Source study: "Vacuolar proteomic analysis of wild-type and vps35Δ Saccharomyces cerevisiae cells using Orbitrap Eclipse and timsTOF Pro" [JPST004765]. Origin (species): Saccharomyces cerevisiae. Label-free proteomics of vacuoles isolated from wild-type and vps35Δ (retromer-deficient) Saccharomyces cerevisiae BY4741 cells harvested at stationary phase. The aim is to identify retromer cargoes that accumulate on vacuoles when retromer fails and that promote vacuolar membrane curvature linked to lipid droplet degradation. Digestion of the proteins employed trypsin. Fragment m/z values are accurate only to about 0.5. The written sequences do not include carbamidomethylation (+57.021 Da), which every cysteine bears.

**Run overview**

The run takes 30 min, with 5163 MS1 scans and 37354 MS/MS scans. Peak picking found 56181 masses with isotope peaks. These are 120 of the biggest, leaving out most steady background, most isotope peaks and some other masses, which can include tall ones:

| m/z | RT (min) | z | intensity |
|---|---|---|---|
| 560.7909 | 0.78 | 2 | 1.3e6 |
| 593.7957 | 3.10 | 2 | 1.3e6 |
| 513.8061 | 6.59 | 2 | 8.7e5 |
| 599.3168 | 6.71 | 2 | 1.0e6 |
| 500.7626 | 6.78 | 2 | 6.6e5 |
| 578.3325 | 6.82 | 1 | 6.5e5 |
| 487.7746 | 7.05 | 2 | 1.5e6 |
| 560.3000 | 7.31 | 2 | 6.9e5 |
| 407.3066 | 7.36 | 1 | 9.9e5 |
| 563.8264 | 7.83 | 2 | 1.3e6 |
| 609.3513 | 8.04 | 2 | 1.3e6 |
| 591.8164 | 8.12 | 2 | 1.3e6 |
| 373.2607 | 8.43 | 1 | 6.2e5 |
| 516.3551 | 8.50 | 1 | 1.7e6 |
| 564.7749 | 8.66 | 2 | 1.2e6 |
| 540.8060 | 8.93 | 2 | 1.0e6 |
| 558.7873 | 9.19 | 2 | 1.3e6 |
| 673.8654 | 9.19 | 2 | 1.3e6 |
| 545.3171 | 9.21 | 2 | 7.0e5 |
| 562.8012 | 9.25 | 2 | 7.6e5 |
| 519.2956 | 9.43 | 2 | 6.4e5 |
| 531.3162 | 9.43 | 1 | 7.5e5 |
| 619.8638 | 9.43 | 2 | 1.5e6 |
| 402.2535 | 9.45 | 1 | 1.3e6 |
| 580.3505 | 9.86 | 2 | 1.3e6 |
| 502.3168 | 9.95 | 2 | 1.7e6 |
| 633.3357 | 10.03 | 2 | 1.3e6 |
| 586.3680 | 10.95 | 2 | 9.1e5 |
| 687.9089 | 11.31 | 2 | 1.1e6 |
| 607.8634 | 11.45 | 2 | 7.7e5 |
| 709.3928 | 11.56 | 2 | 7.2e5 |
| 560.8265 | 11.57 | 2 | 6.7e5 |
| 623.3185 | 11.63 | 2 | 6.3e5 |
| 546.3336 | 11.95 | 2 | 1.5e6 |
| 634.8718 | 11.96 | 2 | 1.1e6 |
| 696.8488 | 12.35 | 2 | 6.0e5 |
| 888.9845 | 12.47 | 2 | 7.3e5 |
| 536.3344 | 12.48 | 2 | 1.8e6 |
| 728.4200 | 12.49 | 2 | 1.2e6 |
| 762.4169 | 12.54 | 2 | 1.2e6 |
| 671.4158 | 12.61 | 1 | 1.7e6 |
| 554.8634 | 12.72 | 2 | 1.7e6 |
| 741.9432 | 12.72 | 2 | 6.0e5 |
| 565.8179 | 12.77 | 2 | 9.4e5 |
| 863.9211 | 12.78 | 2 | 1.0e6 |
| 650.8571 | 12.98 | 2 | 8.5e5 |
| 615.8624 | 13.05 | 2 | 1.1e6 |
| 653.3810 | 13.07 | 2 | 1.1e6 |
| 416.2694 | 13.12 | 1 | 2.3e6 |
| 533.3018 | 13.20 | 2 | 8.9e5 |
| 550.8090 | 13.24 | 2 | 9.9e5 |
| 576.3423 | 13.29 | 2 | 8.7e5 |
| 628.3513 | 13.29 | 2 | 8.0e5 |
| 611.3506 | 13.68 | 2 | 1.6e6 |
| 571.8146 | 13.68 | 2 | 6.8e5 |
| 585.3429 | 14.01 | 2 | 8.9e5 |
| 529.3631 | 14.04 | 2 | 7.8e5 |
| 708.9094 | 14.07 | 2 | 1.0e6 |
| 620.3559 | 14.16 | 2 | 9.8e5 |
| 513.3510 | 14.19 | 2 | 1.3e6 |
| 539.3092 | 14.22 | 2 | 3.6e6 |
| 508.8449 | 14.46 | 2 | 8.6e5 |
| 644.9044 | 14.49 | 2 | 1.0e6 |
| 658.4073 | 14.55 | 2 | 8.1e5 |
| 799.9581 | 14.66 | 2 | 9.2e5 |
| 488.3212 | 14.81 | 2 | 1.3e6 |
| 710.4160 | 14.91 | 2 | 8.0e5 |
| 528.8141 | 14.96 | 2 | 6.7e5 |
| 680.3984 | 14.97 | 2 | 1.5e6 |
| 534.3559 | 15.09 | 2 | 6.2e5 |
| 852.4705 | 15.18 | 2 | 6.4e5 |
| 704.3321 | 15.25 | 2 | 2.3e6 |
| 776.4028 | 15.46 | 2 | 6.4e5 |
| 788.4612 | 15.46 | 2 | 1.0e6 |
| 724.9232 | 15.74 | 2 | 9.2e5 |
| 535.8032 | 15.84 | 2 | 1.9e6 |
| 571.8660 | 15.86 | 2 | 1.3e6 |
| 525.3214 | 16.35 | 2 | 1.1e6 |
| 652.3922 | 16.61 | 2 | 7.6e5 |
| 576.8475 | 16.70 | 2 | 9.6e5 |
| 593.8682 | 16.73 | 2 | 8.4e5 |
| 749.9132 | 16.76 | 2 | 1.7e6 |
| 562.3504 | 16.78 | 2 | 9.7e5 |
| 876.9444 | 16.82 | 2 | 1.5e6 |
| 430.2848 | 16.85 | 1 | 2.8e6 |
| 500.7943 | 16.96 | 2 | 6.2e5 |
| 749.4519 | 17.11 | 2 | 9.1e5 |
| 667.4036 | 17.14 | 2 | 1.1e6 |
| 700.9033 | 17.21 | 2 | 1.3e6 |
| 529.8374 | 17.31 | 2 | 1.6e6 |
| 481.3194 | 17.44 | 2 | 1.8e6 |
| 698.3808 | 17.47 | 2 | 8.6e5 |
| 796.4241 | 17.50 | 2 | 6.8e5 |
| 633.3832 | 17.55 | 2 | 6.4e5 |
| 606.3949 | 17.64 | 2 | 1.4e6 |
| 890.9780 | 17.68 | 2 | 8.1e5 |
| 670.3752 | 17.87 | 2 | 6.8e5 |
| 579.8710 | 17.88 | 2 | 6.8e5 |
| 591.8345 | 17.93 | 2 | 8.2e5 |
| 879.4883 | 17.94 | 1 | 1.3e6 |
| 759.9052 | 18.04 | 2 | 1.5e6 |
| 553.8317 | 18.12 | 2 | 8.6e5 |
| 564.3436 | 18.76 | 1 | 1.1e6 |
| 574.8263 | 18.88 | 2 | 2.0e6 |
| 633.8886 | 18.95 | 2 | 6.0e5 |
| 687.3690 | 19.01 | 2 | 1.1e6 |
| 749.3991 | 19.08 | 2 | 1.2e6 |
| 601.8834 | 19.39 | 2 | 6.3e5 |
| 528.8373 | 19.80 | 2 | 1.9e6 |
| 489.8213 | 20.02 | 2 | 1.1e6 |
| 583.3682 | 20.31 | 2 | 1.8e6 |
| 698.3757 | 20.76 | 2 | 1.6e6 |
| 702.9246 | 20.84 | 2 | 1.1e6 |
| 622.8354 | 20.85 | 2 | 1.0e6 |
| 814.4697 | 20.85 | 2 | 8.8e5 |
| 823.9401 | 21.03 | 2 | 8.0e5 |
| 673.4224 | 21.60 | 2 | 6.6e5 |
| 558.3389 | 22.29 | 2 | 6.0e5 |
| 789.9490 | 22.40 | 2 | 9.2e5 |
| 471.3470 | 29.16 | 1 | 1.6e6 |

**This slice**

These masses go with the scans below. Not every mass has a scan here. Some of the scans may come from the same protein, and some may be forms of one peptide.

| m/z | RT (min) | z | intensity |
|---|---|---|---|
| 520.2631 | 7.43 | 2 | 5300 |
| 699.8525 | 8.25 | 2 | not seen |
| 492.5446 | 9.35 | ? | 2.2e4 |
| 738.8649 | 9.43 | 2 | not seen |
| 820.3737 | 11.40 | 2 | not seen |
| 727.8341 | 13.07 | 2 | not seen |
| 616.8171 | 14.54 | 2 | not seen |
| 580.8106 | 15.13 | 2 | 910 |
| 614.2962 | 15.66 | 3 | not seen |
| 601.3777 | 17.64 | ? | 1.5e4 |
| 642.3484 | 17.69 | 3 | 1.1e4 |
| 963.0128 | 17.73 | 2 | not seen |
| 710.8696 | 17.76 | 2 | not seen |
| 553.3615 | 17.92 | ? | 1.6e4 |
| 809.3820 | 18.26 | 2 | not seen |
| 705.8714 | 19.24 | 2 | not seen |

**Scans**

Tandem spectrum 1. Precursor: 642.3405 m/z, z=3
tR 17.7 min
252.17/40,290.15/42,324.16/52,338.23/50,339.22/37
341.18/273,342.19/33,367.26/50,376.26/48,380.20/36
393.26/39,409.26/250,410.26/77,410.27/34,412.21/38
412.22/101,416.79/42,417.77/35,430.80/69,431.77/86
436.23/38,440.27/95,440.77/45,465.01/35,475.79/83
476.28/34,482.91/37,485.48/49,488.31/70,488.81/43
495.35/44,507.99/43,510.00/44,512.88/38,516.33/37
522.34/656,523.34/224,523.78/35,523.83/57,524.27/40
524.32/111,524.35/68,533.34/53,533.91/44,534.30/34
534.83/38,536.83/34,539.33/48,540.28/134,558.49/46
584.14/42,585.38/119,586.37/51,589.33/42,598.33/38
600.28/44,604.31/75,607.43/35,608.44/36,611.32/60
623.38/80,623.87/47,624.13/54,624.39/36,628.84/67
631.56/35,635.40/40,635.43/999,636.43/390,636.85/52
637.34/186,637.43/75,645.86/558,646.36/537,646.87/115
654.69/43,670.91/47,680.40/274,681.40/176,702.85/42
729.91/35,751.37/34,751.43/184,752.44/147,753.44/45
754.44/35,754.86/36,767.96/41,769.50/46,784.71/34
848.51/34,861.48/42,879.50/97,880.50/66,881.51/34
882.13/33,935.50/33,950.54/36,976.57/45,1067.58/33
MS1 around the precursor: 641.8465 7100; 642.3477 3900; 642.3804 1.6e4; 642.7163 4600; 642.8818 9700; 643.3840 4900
Peaks accounted for: y6 680.40, y6++ 341.18, y7 +A 751.43, y8 +Q 879.50, y8++ 440.27, y9 +A 950.54, y9++ 475.79, y12++ +PQD 645.86, b3 +SHL 338.23, b4 +A 409.26, b5 +I 522.34, b6 +I 635.43, b12++ 623.38, y8-H2O 861.48, b4 isotope 410.26, b5 isotope 523.34, b6 isotope 636.43, y8 isotope 880.50
Rank 1: SHLAIIPQDAQAFEGTVK
Match confidence: confident, 99%
From: Bile pigment transporter 1 (BPT1, P14772)

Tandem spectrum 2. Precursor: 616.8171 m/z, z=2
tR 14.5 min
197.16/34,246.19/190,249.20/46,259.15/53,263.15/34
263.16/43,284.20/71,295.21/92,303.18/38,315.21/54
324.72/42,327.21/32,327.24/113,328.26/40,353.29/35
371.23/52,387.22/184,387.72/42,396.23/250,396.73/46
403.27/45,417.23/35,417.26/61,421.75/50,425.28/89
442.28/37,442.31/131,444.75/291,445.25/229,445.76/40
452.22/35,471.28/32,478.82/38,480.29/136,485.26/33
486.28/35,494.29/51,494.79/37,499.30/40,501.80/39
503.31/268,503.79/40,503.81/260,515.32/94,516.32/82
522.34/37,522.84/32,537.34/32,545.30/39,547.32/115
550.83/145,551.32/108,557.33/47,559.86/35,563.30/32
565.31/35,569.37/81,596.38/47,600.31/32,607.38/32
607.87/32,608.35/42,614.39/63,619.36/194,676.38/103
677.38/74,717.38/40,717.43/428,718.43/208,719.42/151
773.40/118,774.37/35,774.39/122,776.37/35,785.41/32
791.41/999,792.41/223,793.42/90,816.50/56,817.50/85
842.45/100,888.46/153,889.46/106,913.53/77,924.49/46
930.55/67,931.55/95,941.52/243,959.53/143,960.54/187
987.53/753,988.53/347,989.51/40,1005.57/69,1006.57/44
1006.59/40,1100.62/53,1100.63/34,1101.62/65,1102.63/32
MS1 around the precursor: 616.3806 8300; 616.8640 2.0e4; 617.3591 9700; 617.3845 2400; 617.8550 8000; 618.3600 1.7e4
Peaks accounted for: y2 +LN 246.19, y4 +PV 442.31, y5 +D 557.33, y8 +ENL 913.53, b4 563.30, b5 +L 676.38, b6 +D 791.41, b6++ 396.23, b7 +P 888.46, b7++ 444.75, b8 +V 987.53, b9 +L 1100.62, b9++ 550.83, y3-H2O 327.24, y4-NH3 425.28, b2-NH3 303.18, b4-H2O 545.30, b6-H2O 773.40, b6-NH3 774.39, a8 959.53, b6 isotope 792.41, b7 isotope 889.46, b8 isotope 988.53
Rank 1: YRENLDPVLN
Match confidence: confident, 99%
From: Bile pigment transporter 1 (BPT1, P14772)

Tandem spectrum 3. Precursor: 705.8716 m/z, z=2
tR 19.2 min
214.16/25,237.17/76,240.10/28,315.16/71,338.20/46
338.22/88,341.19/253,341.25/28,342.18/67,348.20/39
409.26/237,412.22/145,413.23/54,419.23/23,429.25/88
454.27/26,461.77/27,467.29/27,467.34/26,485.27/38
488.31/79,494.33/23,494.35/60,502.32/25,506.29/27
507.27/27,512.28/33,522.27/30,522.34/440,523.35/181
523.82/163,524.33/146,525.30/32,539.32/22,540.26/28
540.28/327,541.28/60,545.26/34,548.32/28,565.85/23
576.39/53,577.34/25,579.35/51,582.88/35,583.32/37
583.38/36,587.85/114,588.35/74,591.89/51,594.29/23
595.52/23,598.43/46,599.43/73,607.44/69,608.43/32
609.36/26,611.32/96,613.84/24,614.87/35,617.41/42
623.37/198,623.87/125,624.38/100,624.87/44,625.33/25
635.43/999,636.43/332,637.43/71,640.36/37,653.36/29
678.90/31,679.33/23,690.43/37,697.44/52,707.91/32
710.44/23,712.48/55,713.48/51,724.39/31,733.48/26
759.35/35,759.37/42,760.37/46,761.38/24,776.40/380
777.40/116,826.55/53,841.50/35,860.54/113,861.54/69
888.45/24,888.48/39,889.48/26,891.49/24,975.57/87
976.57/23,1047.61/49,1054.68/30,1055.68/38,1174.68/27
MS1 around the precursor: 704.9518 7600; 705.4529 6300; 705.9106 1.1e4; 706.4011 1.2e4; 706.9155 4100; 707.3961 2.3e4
Against scan 1, this peptide measures about 514.27 Da lighter. Shared peaks include that scan's b3, b4, b5, b6 and b12++. Shifted by that mass: that scan's y7 to 237.17 (y2 here).
Peaks accounted for: y2 +AF 237.17, y6 679.33, y7 +P 776.40, b3 +SHL 338.22, b4 +A 409.26, b5 +I 522.34, b6 +I 635.43, b8 +PQ 860.54, b9 +D 975.57, b10++ +A 523.82, b11 +Q 1174.68, b11++ 587.85, b12++ +A 623.37, y3-NH3 348.20, y4-NH3 419.23, y7-NH3 759.37, y10-H2O 1055.68, b6-H2O 617.41, a5 494.35, b5 isotope 523.35, b6 isotope 636.43, y7 isotope 777.40, b8 isotope 861.54, b9 isotope 976.57
Rank 1: SHLAIIPQDAQAF
Match confidence: confident, 99%
From: Bile pigment transporter 1 (BPT1, P14772)

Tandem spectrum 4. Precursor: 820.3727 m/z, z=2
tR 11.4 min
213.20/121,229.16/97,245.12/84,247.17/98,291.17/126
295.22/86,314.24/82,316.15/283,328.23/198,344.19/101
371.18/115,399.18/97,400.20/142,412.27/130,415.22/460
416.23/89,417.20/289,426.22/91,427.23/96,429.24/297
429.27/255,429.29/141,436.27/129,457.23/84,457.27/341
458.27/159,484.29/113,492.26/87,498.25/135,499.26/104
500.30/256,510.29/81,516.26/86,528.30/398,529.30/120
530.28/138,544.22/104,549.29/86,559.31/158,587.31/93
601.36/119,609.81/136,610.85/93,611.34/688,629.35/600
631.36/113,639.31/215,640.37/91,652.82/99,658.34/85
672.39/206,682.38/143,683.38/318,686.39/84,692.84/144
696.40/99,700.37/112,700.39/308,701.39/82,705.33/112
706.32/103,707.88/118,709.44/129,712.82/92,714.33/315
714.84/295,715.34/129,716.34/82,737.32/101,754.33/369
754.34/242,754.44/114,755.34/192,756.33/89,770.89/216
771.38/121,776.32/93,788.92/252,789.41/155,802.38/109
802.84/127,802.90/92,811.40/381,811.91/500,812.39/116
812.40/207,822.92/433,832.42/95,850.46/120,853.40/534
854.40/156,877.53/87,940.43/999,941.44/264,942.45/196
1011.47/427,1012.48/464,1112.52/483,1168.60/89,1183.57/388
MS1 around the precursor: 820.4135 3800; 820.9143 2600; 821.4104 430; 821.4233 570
Peaks accounted for: y4 492.26, y5 +M(ox) 639.31, y6 +D 754.33, y7 +V 853.40, y7++ 427.23, y8 +S 940.43, y9 +A 1011.47, y10 +T 1112.52, y11 +A 1183.57, y13++ +DE 714.33, y14++ +L 770.89, b2 +VL 213.20, b3 +D 328.23, b4 +E 457.27, b5 +A 528.30, b6 +T 629.35, b7 +A 700.39, y2-NH3 245.12, y6-NH3 737.32, b5-H2O 510.29, b6-H2O 611.34, b7-H2O 682.38, a4 429.24, a5 500.30, a6 601.36, precursor-H2O++ 811.40, b5 isotope 529.30, y5 isotope 640.37, b7 isotope 701.39, y7 isotope 854.40, y8 isotope 941.44
Rank 1: VLDEATASVDM(ox)ETDK
Match confidence: confident, 99%
From: Bile pigment transporter 1 (BPT1, P14772)

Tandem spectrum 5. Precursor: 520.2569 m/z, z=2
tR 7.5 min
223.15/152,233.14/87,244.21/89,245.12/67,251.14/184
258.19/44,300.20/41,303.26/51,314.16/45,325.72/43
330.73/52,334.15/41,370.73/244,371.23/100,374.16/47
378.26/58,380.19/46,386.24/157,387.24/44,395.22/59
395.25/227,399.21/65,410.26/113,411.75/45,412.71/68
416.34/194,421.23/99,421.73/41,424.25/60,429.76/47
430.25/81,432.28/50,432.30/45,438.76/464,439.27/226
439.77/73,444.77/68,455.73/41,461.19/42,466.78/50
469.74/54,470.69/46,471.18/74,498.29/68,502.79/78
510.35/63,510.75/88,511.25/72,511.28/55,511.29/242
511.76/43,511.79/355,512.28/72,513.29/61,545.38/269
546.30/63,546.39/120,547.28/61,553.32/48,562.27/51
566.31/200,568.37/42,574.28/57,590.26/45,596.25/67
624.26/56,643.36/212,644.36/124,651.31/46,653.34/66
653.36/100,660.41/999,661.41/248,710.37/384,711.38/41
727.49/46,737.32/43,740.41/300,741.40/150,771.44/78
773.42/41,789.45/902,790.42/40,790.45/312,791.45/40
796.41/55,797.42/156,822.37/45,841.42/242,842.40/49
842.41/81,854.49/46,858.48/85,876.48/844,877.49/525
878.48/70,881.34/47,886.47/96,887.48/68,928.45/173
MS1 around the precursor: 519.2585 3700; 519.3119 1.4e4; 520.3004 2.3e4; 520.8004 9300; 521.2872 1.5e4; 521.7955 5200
Peaks accounted for: y2 +KR 303.26, y3 +L 416.34, y4 +E 545.38, y5 +D 660.41, y6 +E 789.45, y6++ 395.25, y7 +S 876.48, y7++ 438.76, b2 +YS 251.14, b3 +E 380.19, b5 +DE 624.26, b6 +L 737.32, y5-NH3 643.36, y6-H2O 771.44, y7-H2O 858.48, b2-H2O 233.14, a2 223.15, precursor-H2O++ 511.29, y4 isotope 546.30, y5 isotope 661.41, y6 isotope 790.42, y7 isotope 877.49
Rank 1: YSEDELKR
Match confidence: confident, 99%
From: Bile pigment transporter 1 (BPT1, P14772)

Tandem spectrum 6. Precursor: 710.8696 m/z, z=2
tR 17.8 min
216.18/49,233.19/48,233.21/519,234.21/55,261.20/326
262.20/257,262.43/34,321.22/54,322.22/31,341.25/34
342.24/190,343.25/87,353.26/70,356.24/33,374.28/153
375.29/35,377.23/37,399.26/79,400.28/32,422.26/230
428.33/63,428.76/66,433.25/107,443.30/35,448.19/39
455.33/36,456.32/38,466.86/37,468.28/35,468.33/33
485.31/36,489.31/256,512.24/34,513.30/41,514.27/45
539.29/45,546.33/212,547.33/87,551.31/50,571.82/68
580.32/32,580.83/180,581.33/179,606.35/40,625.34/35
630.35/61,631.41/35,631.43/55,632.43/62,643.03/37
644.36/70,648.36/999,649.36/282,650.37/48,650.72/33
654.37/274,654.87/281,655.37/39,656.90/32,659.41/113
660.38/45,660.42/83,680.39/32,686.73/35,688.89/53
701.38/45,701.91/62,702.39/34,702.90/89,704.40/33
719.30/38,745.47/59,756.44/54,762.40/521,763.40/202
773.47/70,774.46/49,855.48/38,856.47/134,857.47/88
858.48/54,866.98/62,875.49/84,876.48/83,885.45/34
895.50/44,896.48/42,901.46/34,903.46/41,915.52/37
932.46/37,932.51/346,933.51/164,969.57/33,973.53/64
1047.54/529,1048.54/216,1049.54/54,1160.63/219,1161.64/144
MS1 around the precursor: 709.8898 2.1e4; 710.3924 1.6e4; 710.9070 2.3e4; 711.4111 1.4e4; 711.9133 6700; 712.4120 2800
Peaks accounted for: y2 +SK 234.21, y3 +S 321.22, y4 +T 422.26, y5 +E 551.31, y6 +P 648.36, y7 +N 762.40, y8 +L 875.49, y9 +G 932.51, y10 +D 1047.54, y11 +I 1160.63, y11++ 580.83, y12++ +F 654.37, b2 +IF 261.20, b3 +I 374.28, b4 +D 489.31, b5 +G 546.33, b6 +L 659.41, b7 +N 773.47, y2-H2O 216.18, y6-H2O 630.35, y9-NH3 915.52, b3-H2O 356.24, b7-NH3 756.44, a2 233.21, b3 isotope 375.29, b5 isotope 547.33, y6 isotope 649.36, b6 isotope 660.38, y7 isotope 763.40, y9 isotope 933.51, y10 isotope 1048.54, y11 isotope 1161.64
Rank 1: IFIDGLNPETSSK
Match confidence: confident, 99%
From: Bile pigment transporter 1 (BPT1, P14772)

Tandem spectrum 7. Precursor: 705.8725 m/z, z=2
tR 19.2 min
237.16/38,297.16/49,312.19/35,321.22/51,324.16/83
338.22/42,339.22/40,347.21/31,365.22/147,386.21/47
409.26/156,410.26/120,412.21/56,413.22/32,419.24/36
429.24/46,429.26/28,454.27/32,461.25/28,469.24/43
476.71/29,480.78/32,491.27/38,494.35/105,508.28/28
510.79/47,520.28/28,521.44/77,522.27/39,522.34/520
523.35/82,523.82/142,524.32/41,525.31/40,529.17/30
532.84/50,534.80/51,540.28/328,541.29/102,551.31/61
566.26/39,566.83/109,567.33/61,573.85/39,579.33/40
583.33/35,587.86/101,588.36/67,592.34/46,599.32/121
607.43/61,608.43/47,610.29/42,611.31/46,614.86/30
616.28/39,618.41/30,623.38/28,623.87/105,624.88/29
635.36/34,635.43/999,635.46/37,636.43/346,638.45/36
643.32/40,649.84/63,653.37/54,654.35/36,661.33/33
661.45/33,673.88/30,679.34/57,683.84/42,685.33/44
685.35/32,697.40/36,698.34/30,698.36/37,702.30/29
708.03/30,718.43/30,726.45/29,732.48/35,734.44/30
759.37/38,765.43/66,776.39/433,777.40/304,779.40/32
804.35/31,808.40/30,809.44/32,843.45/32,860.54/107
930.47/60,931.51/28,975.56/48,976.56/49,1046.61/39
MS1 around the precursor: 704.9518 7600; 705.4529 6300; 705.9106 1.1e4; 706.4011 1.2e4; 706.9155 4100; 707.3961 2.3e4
Same precursor as scan 3 and at about the same time. Recurring here: that scan's b6, b8, b9, b10++, b11++, y2, y6 and y7.
Peaks accounted for: y2 +AF 237.16, y3 +Q 365.22, y5 +DA 551.31, y6 +Q 679.34, y7 +P 776.39, b3 +SHL 338.22, b4 +A 409.26, b5 +I 522.34, b6 +I 635.43, b7 +P 732.48, b8 +Q 860.54, b9 +D 975.56, b10 +A 1046.61, b10++ 523.82, b11++ +Q 587.86, y3-H2O 347.21, y4-NH3 419.24, y6-H2O 661.33, y7-NH3 759.37, a5 494.35, b5 isotope 523.35
Rank 1: SHLAIIPQDAQAF
Match confidence: confident, 99%
From: Bile pigment transporter 1 (BPT1, P14772)

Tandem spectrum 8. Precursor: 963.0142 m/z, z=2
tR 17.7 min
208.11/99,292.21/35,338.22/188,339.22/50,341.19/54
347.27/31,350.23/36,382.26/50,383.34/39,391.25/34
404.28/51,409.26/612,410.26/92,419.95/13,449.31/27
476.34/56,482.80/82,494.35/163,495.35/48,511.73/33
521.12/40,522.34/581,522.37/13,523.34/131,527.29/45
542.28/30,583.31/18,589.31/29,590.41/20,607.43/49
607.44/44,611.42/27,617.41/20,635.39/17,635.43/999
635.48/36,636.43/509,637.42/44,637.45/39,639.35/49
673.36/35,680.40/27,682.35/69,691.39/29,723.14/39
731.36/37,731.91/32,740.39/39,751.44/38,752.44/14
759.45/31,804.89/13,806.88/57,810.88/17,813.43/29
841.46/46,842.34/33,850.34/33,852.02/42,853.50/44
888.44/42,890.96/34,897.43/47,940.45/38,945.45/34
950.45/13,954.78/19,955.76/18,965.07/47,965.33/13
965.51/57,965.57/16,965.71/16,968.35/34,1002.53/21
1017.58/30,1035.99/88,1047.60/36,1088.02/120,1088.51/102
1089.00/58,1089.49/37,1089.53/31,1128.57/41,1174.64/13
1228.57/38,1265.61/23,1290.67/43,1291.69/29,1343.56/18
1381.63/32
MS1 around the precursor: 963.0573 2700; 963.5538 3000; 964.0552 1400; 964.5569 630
Same neutral mass as scan 1, at another charge and at about the same time. Recurring here: that scan's b3, b4, b5, b6, y6 and y7.
Peaks accounted for: y3 +TVK 347.27, y4 +G 404.28, y6 +FE 680.40, y7 +A 751.44, y12 1290.67, b3 +SHL 338.22, b4 +A 409.26, b5 +I 522.34, b6 +I 635.43, b11 1174.64, y10-H2O 1047.60, b2-NH3 208.11, b4-H2O 391.25, b6-H2O 617.41, b12-NH3 1228.57, a5 494.35, a6 607.43, b4 isotope 410.26, y7 isotope 752.44, y12 isotope 1291.69
Rank 1: SHLAIIPQDAQAFEGTVK
Match confidence: probable, 90%
From: Bile pigment transporter 1 (BPT1, P14772)

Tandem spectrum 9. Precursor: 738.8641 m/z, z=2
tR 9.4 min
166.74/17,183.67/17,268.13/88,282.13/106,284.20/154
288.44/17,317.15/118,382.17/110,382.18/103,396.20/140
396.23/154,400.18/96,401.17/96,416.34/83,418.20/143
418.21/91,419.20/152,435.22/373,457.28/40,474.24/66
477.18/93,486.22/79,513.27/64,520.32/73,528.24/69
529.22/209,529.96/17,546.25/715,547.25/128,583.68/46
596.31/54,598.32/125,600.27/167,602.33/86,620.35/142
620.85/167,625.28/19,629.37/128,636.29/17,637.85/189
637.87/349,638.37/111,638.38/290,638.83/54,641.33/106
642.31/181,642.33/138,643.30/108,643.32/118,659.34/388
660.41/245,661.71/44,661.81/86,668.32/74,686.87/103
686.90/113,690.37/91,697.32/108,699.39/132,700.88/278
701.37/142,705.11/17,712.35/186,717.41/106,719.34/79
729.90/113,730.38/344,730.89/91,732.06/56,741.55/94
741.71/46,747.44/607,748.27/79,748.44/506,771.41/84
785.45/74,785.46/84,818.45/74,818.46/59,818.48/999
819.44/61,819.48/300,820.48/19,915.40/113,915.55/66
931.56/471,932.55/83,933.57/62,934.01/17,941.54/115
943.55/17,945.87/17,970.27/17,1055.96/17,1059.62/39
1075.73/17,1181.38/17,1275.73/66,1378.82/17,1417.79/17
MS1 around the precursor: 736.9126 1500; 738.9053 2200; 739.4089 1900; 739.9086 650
Peaks accounted for: y3 +LRK 416.34, y5 +DE 660.41, y6 +S 747.44, y7 +A 818.48, y8 +L 931.56, y9 +Q 1059.62, y11++ +NT 637.87, b3 +SDN 317.15, b4 +T 418.20, b5 +Q 546.25, b6 +L 659.34, y8-H2O++ 457.28, b4-H2O 400.18, b4-NH3 401.17, b5-H2O 528.24, b5-NH3 529.22, b6-H2O 641.33, b6-NH3 642.31, b7-H2O 712.35, b9-NH3 915.40, precursor-H2O++ 729.90, b5 isotope 547.25, y6 isotope 748.27, y7 isotope 819.44, y8 isotope 932.55
Rank 1: SDNTQLASDELRK
Match confidence: confident, 99%
From: Syntaxin PEP12 (PEP12, P32854)

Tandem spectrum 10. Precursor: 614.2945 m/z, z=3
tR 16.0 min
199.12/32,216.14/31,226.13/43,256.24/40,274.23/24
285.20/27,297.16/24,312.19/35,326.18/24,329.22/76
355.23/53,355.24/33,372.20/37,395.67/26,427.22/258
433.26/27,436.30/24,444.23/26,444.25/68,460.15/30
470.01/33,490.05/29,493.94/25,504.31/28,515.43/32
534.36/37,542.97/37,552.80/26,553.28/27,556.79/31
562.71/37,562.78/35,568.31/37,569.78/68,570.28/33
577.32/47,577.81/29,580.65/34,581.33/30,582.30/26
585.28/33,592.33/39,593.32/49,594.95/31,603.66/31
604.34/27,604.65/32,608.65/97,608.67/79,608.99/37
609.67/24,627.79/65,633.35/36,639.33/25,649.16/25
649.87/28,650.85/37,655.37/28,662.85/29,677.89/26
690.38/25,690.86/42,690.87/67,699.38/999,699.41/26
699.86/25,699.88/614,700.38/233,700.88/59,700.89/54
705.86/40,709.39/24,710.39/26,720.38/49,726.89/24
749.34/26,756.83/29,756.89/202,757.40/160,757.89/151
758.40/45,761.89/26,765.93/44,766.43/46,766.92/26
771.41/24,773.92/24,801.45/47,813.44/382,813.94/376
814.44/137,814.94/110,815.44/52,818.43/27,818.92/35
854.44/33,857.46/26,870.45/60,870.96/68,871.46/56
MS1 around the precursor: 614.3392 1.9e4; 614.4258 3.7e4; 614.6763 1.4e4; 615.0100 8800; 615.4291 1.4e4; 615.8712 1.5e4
Peaks accounted for: y4 504.31, y5 +E 633.35, y6 +S 720.38, y11++ 699.38, y12++ +D 756.89, y13++ +L 813.44, b2 +TN 216.14, b3 +L 329.22, b4 +D 444.25, b4-NH3 427.22, precursor-H2O+++ 608.65
Rank 1: TNLDPFNRYSEDELK
Match confidence: confident, 99%
From: Bile pigment transporter 1 (BPT1, P14772)

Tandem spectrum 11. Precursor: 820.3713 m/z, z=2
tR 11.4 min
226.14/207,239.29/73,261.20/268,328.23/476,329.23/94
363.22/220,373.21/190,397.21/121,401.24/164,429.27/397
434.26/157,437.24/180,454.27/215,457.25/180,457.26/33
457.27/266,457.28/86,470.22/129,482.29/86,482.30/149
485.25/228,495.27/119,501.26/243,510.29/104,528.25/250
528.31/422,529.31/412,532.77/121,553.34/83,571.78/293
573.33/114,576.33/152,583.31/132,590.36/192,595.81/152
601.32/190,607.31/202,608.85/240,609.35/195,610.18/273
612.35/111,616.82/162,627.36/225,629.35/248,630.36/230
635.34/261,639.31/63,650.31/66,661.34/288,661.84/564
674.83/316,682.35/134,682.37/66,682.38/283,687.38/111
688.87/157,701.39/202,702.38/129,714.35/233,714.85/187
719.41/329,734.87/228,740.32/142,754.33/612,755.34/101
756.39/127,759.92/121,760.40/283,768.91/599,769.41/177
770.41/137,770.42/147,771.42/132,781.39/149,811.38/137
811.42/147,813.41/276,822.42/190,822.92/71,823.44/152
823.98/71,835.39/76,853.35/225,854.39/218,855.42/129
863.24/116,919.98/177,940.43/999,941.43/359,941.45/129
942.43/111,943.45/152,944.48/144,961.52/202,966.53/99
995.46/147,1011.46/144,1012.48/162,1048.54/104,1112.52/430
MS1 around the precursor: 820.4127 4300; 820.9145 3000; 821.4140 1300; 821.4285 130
Same precursor as scan 4 and at about the same time. Recurring here: that scan's b6, y5, y6, y7, y8, y9, y10 and y13++.
Peaks accounted for: y3 +TDK 363.22, y5 +M(ox)E 639.31, y6 +D 754.33, y7 +V 853.35, y8 +S 940.43, y9 +A 1011.46, y10 +T 1112.52, y13++ +DEA 714.35, b3 +VLD 328.23, b4 +E 457.27, b5 +A 528.31, b6 +T 629.35, y7-H2O 835.39, b5-H2O 510.29, b7-H2O 682.38, b8-H2O 769.41, a4 429.27, a6 601.32, precursor-H2O++ 811.42, y6 isotope 755.34, y8 isotope 941.43
Rank 1: VLDEATASVDM(ox)ETDK
Match confidence: confident, 99%
From: Bile pigment transporter 1 (BPT1, P14772)

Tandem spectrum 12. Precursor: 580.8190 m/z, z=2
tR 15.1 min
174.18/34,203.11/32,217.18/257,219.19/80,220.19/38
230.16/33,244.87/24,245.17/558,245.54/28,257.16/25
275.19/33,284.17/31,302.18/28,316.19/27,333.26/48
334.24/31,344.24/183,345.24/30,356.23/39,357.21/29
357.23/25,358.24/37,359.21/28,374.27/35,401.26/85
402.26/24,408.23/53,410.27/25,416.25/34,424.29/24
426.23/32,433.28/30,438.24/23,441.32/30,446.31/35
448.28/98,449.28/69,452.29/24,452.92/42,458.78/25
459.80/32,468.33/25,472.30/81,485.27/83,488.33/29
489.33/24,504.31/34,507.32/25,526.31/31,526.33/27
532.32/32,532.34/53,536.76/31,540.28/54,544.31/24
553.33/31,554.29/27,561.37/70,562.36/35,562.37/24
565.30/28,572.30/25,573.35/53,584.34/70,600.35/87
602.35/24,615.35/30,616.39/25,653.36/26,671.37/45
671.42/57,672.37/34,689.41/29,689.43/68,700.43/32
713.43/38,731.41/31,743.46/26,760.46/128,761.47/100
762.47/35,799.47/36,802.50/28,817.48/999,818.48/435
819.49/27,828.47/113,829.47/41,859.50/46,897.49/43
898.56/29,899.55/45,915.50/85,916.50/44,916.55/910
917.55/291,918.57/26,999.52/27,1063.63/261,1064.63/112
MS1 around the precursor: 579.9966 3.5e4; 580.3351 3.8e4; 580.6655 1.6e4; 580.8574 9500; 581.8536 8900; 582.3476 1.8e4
Peaks accounted for: y3 +SVK 333.26, y4 +D 448.28, y5 +L 561.37, y6 +Q 689.43, y7 +A 760.46, y8 +G 817.48, y9 +V 916.55, y10 +F 1063.63, b2 +PF 245.17, b3 +V 344.24, b4 +G 401.26, b5 +A 472.30, b6 +Q 600.35, b7 +L 713.43, b8 +D 828.47, b9 +S 915.50, y5-NH3 544.31, y6-H2O 671.42, y7-NH3 743.46, y8-H2O 799.47, y9-NH3 899.55, b9-H2O 897.49, a2 217.18, b4 isotope 402.26, y5 isotope 562.36, y8 isotope 818.48, b8 isotope 829.47, y9 isotope 917.55, y10 isotope 1064.63
Rank 1: PFVGAQLDSVK
Match confidence: confident, 99%
From: Bile pigment transporter 1 (BPT1, P14772)

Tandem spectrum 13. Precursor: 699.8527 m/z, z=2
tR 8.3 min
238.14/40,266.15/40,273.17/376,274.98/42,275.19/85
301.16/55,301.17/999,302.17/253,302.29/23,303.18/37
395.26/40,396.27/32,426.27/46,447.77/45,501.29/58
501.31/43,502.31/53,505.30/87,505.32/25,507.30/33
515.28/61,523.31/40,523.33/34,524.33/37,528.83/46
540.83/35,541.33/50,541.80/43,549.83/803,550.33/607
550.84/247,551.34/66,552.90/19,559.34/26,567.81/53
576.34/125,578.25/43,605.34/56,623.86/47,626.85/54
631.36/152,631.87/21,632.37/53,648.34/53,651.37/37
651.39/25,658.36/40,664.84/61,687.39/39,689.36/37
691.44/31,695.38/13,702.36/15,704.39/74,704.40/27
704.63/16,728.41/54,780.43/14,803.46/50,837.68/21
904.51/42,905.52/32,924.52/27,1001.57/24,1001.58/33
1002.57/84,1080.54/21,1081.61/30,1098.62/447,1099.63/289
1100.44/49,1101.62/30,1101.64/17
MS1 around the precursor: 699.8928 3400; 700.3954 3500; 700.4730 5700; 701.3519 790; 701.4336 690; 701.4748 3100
Peaks accounted for: y5 505.30, y6 +A 576.34, y7 +Q 704.39, y8 +V 803.46, y9 +T 904.51, y10 +P 1001.58, y10++ 501.31, y11 +P 1098.62, y11++ 549.83, y12++ +Y 631.36, b2 +HY 301.17, b6 695.38, b10 1080.54, y6-NH3 559.34, y7-NH3 687.39, y11-NH3 1081.61, b5-H2O 578.25, a2 273.17, y11 isotope 1099.63
Rank 1: HYPPTVQAGEATK
Match confidence: confident, 99%
From: Profilin (PFY1, P07274)

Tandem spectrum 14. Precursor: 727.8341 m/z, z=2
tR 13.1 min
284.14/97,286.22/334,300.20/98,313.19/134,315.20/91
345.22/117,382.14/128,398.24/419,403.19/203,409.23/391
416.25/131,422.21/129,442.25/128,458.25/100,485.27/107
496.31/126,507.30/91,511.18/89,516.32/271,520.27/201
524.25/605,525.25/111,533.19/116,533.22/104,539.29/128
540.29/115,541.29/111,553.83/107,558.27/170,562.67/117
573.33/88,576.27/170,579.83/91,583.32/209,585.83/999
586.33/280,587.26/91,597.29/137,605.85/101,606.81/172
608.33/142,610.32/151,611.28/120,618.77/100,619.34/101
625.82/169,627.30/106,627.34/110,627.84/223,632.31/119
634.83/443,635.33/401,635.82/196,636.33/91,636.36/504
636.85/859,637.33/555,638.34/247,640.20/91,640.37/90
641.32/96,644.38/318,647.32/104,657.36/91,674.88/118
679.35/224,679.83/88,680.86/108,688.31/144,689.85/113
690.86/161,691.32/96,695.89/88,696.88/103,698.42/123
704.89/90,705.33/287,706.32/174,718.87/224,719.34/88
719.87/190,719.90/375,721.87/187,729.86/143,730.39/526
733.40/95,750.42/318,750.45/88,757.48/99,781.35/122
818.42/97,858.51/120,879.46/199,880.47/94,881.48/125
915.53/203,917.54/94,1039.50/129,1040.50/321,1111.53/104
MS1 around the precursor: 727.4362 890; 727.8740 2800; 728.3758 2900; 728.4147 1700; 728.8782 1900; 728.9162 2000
Peaks accounted for: y3 +SM(ox)R 409.23, y4 +D 524.25, y5 +I 637.33, y6 +I 750.42, y7 +E 879.46, y8 +C 1039.50, y11++ +GTA 634.83, b4 345.22, b5 +A 416.25, b6 +C 576.27, b7 +E 705.33, b8 +I 818.42, y5-H2O 619.34, y6-NH3 733.40, b5-H2O 398.24, b6-H2O 558.27, precursor-H2O++ 718.87, y4 isotope 525.25, y5 isotope 638.34, y7 isotope 880.47
Rank 1: SVGTACEIIDSM(ox)R
Match confidence: confident, 99%
From: Deoxyhypusine synthase (DYS1, P38791)

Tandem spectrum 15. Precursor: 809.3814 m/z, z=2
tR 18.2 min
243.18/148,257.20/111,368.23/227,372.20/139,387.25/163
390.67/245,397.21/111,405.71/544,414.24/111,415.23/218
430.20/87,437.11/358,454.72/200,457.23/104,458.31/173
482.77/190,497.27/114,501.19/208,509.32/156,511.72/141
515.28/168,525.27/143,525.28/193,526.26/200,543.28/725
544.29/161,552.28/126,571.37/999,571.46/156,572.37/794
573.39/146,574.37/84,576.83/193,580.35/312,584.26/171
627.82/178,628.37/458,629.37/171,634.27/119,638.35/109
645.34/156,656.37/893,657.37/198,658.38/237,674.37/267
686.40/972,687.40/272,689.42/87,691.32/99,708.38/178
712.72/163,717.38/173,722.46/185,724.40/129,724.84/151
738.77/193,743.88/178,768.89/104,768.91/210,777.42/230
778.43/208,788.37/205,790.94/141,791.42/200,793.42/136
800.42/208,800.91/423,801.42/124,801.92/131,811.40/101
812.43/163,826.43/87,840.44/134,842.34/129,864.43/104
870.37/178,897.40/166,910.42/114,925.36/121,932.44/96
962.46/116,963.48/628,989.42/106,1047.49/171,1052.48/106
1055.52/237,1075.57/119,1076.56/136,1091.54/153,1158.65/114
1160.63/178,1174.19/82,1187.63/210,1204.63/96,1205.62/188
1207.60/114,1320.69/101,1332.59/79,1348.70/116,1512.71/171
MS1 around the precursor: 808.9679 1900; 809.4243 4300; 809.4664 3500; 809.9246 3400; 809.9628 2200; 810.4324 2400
Peaks accounted for: y4 571.37, y5 +D 686.40, y7 +M(ox)E 962.46, y8 +I 1075.57, y9 +E 1204.63, b4 414.24, b5 +E 543.28, b6 +I 656.37, b8 +M(ox)E 932.44, b9 +D 1047.49, b4-NH3 397.21, b5-H2O 525.28, b5-NH3 526.26, b6-H2O 638.35, a3 257.20, a5 515.28, precursor-H2O++ 800.42, b5 isotope 544.29, b6 isotope 657.37, y5 isotope 687.40
Rank 1: GNIEEIM(ox)EDPWIR
Match confidence: probable, 90%
From: Nitrogen permease reactivator protein (NPR1, P22211)

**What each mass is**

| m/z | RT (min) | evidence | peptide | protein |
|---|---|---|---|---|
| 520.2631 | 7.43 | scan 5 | YSEDELKR | BPT1 |
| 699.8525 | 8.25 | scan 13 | HYPPTVQAGEATK | PFY1 |
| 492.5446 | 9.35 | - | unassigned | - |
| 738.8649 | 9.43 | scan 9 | SDNTQLASDELRK | PEP12 |
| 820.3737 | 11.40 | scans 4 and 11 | VLDEATASVDM(ox)ETDK | BPT1 |
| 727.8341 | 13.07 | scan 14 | SVGTACEIIDSM(ox)R | DYS1 |
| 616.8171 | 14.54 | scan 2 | YRENLDPVLN | BPT1 |
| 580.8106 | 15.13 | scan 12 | PFVGAQLDSVK | BPT1 |
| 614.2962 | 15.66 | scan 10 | TNLDPFNRYSEDELK | BPT1 |
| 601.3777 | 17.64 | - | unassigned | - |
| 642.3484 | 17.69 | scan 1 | SHLAIIPQDAQAFEGTVK | BPT1 |
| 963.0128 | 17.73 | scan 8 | SHLAIIPQDAQAFEGTVK | BPT1 |
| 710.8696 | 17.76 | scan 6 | IFIDGLNPETSSK | BPT1 |
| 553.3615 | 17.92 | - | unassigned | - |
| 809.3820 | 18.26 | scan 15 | GNIEEIM(ox)EDPWIR | NPR1 |
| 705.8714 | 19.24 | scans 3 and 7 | SHLAIIPQDAQAF | BPT1 |

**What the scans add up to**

- Scans 1, 2, 3, 4, 5, 6, 7, 8, 10, 11 and 12: 8 peptides of Bile pigment transporter 1 (BPT1, P14772). These scans cover residues 315-327, 939-949, 1311-1320, 1377-1410 and 1478-1492 of its 1559 residues.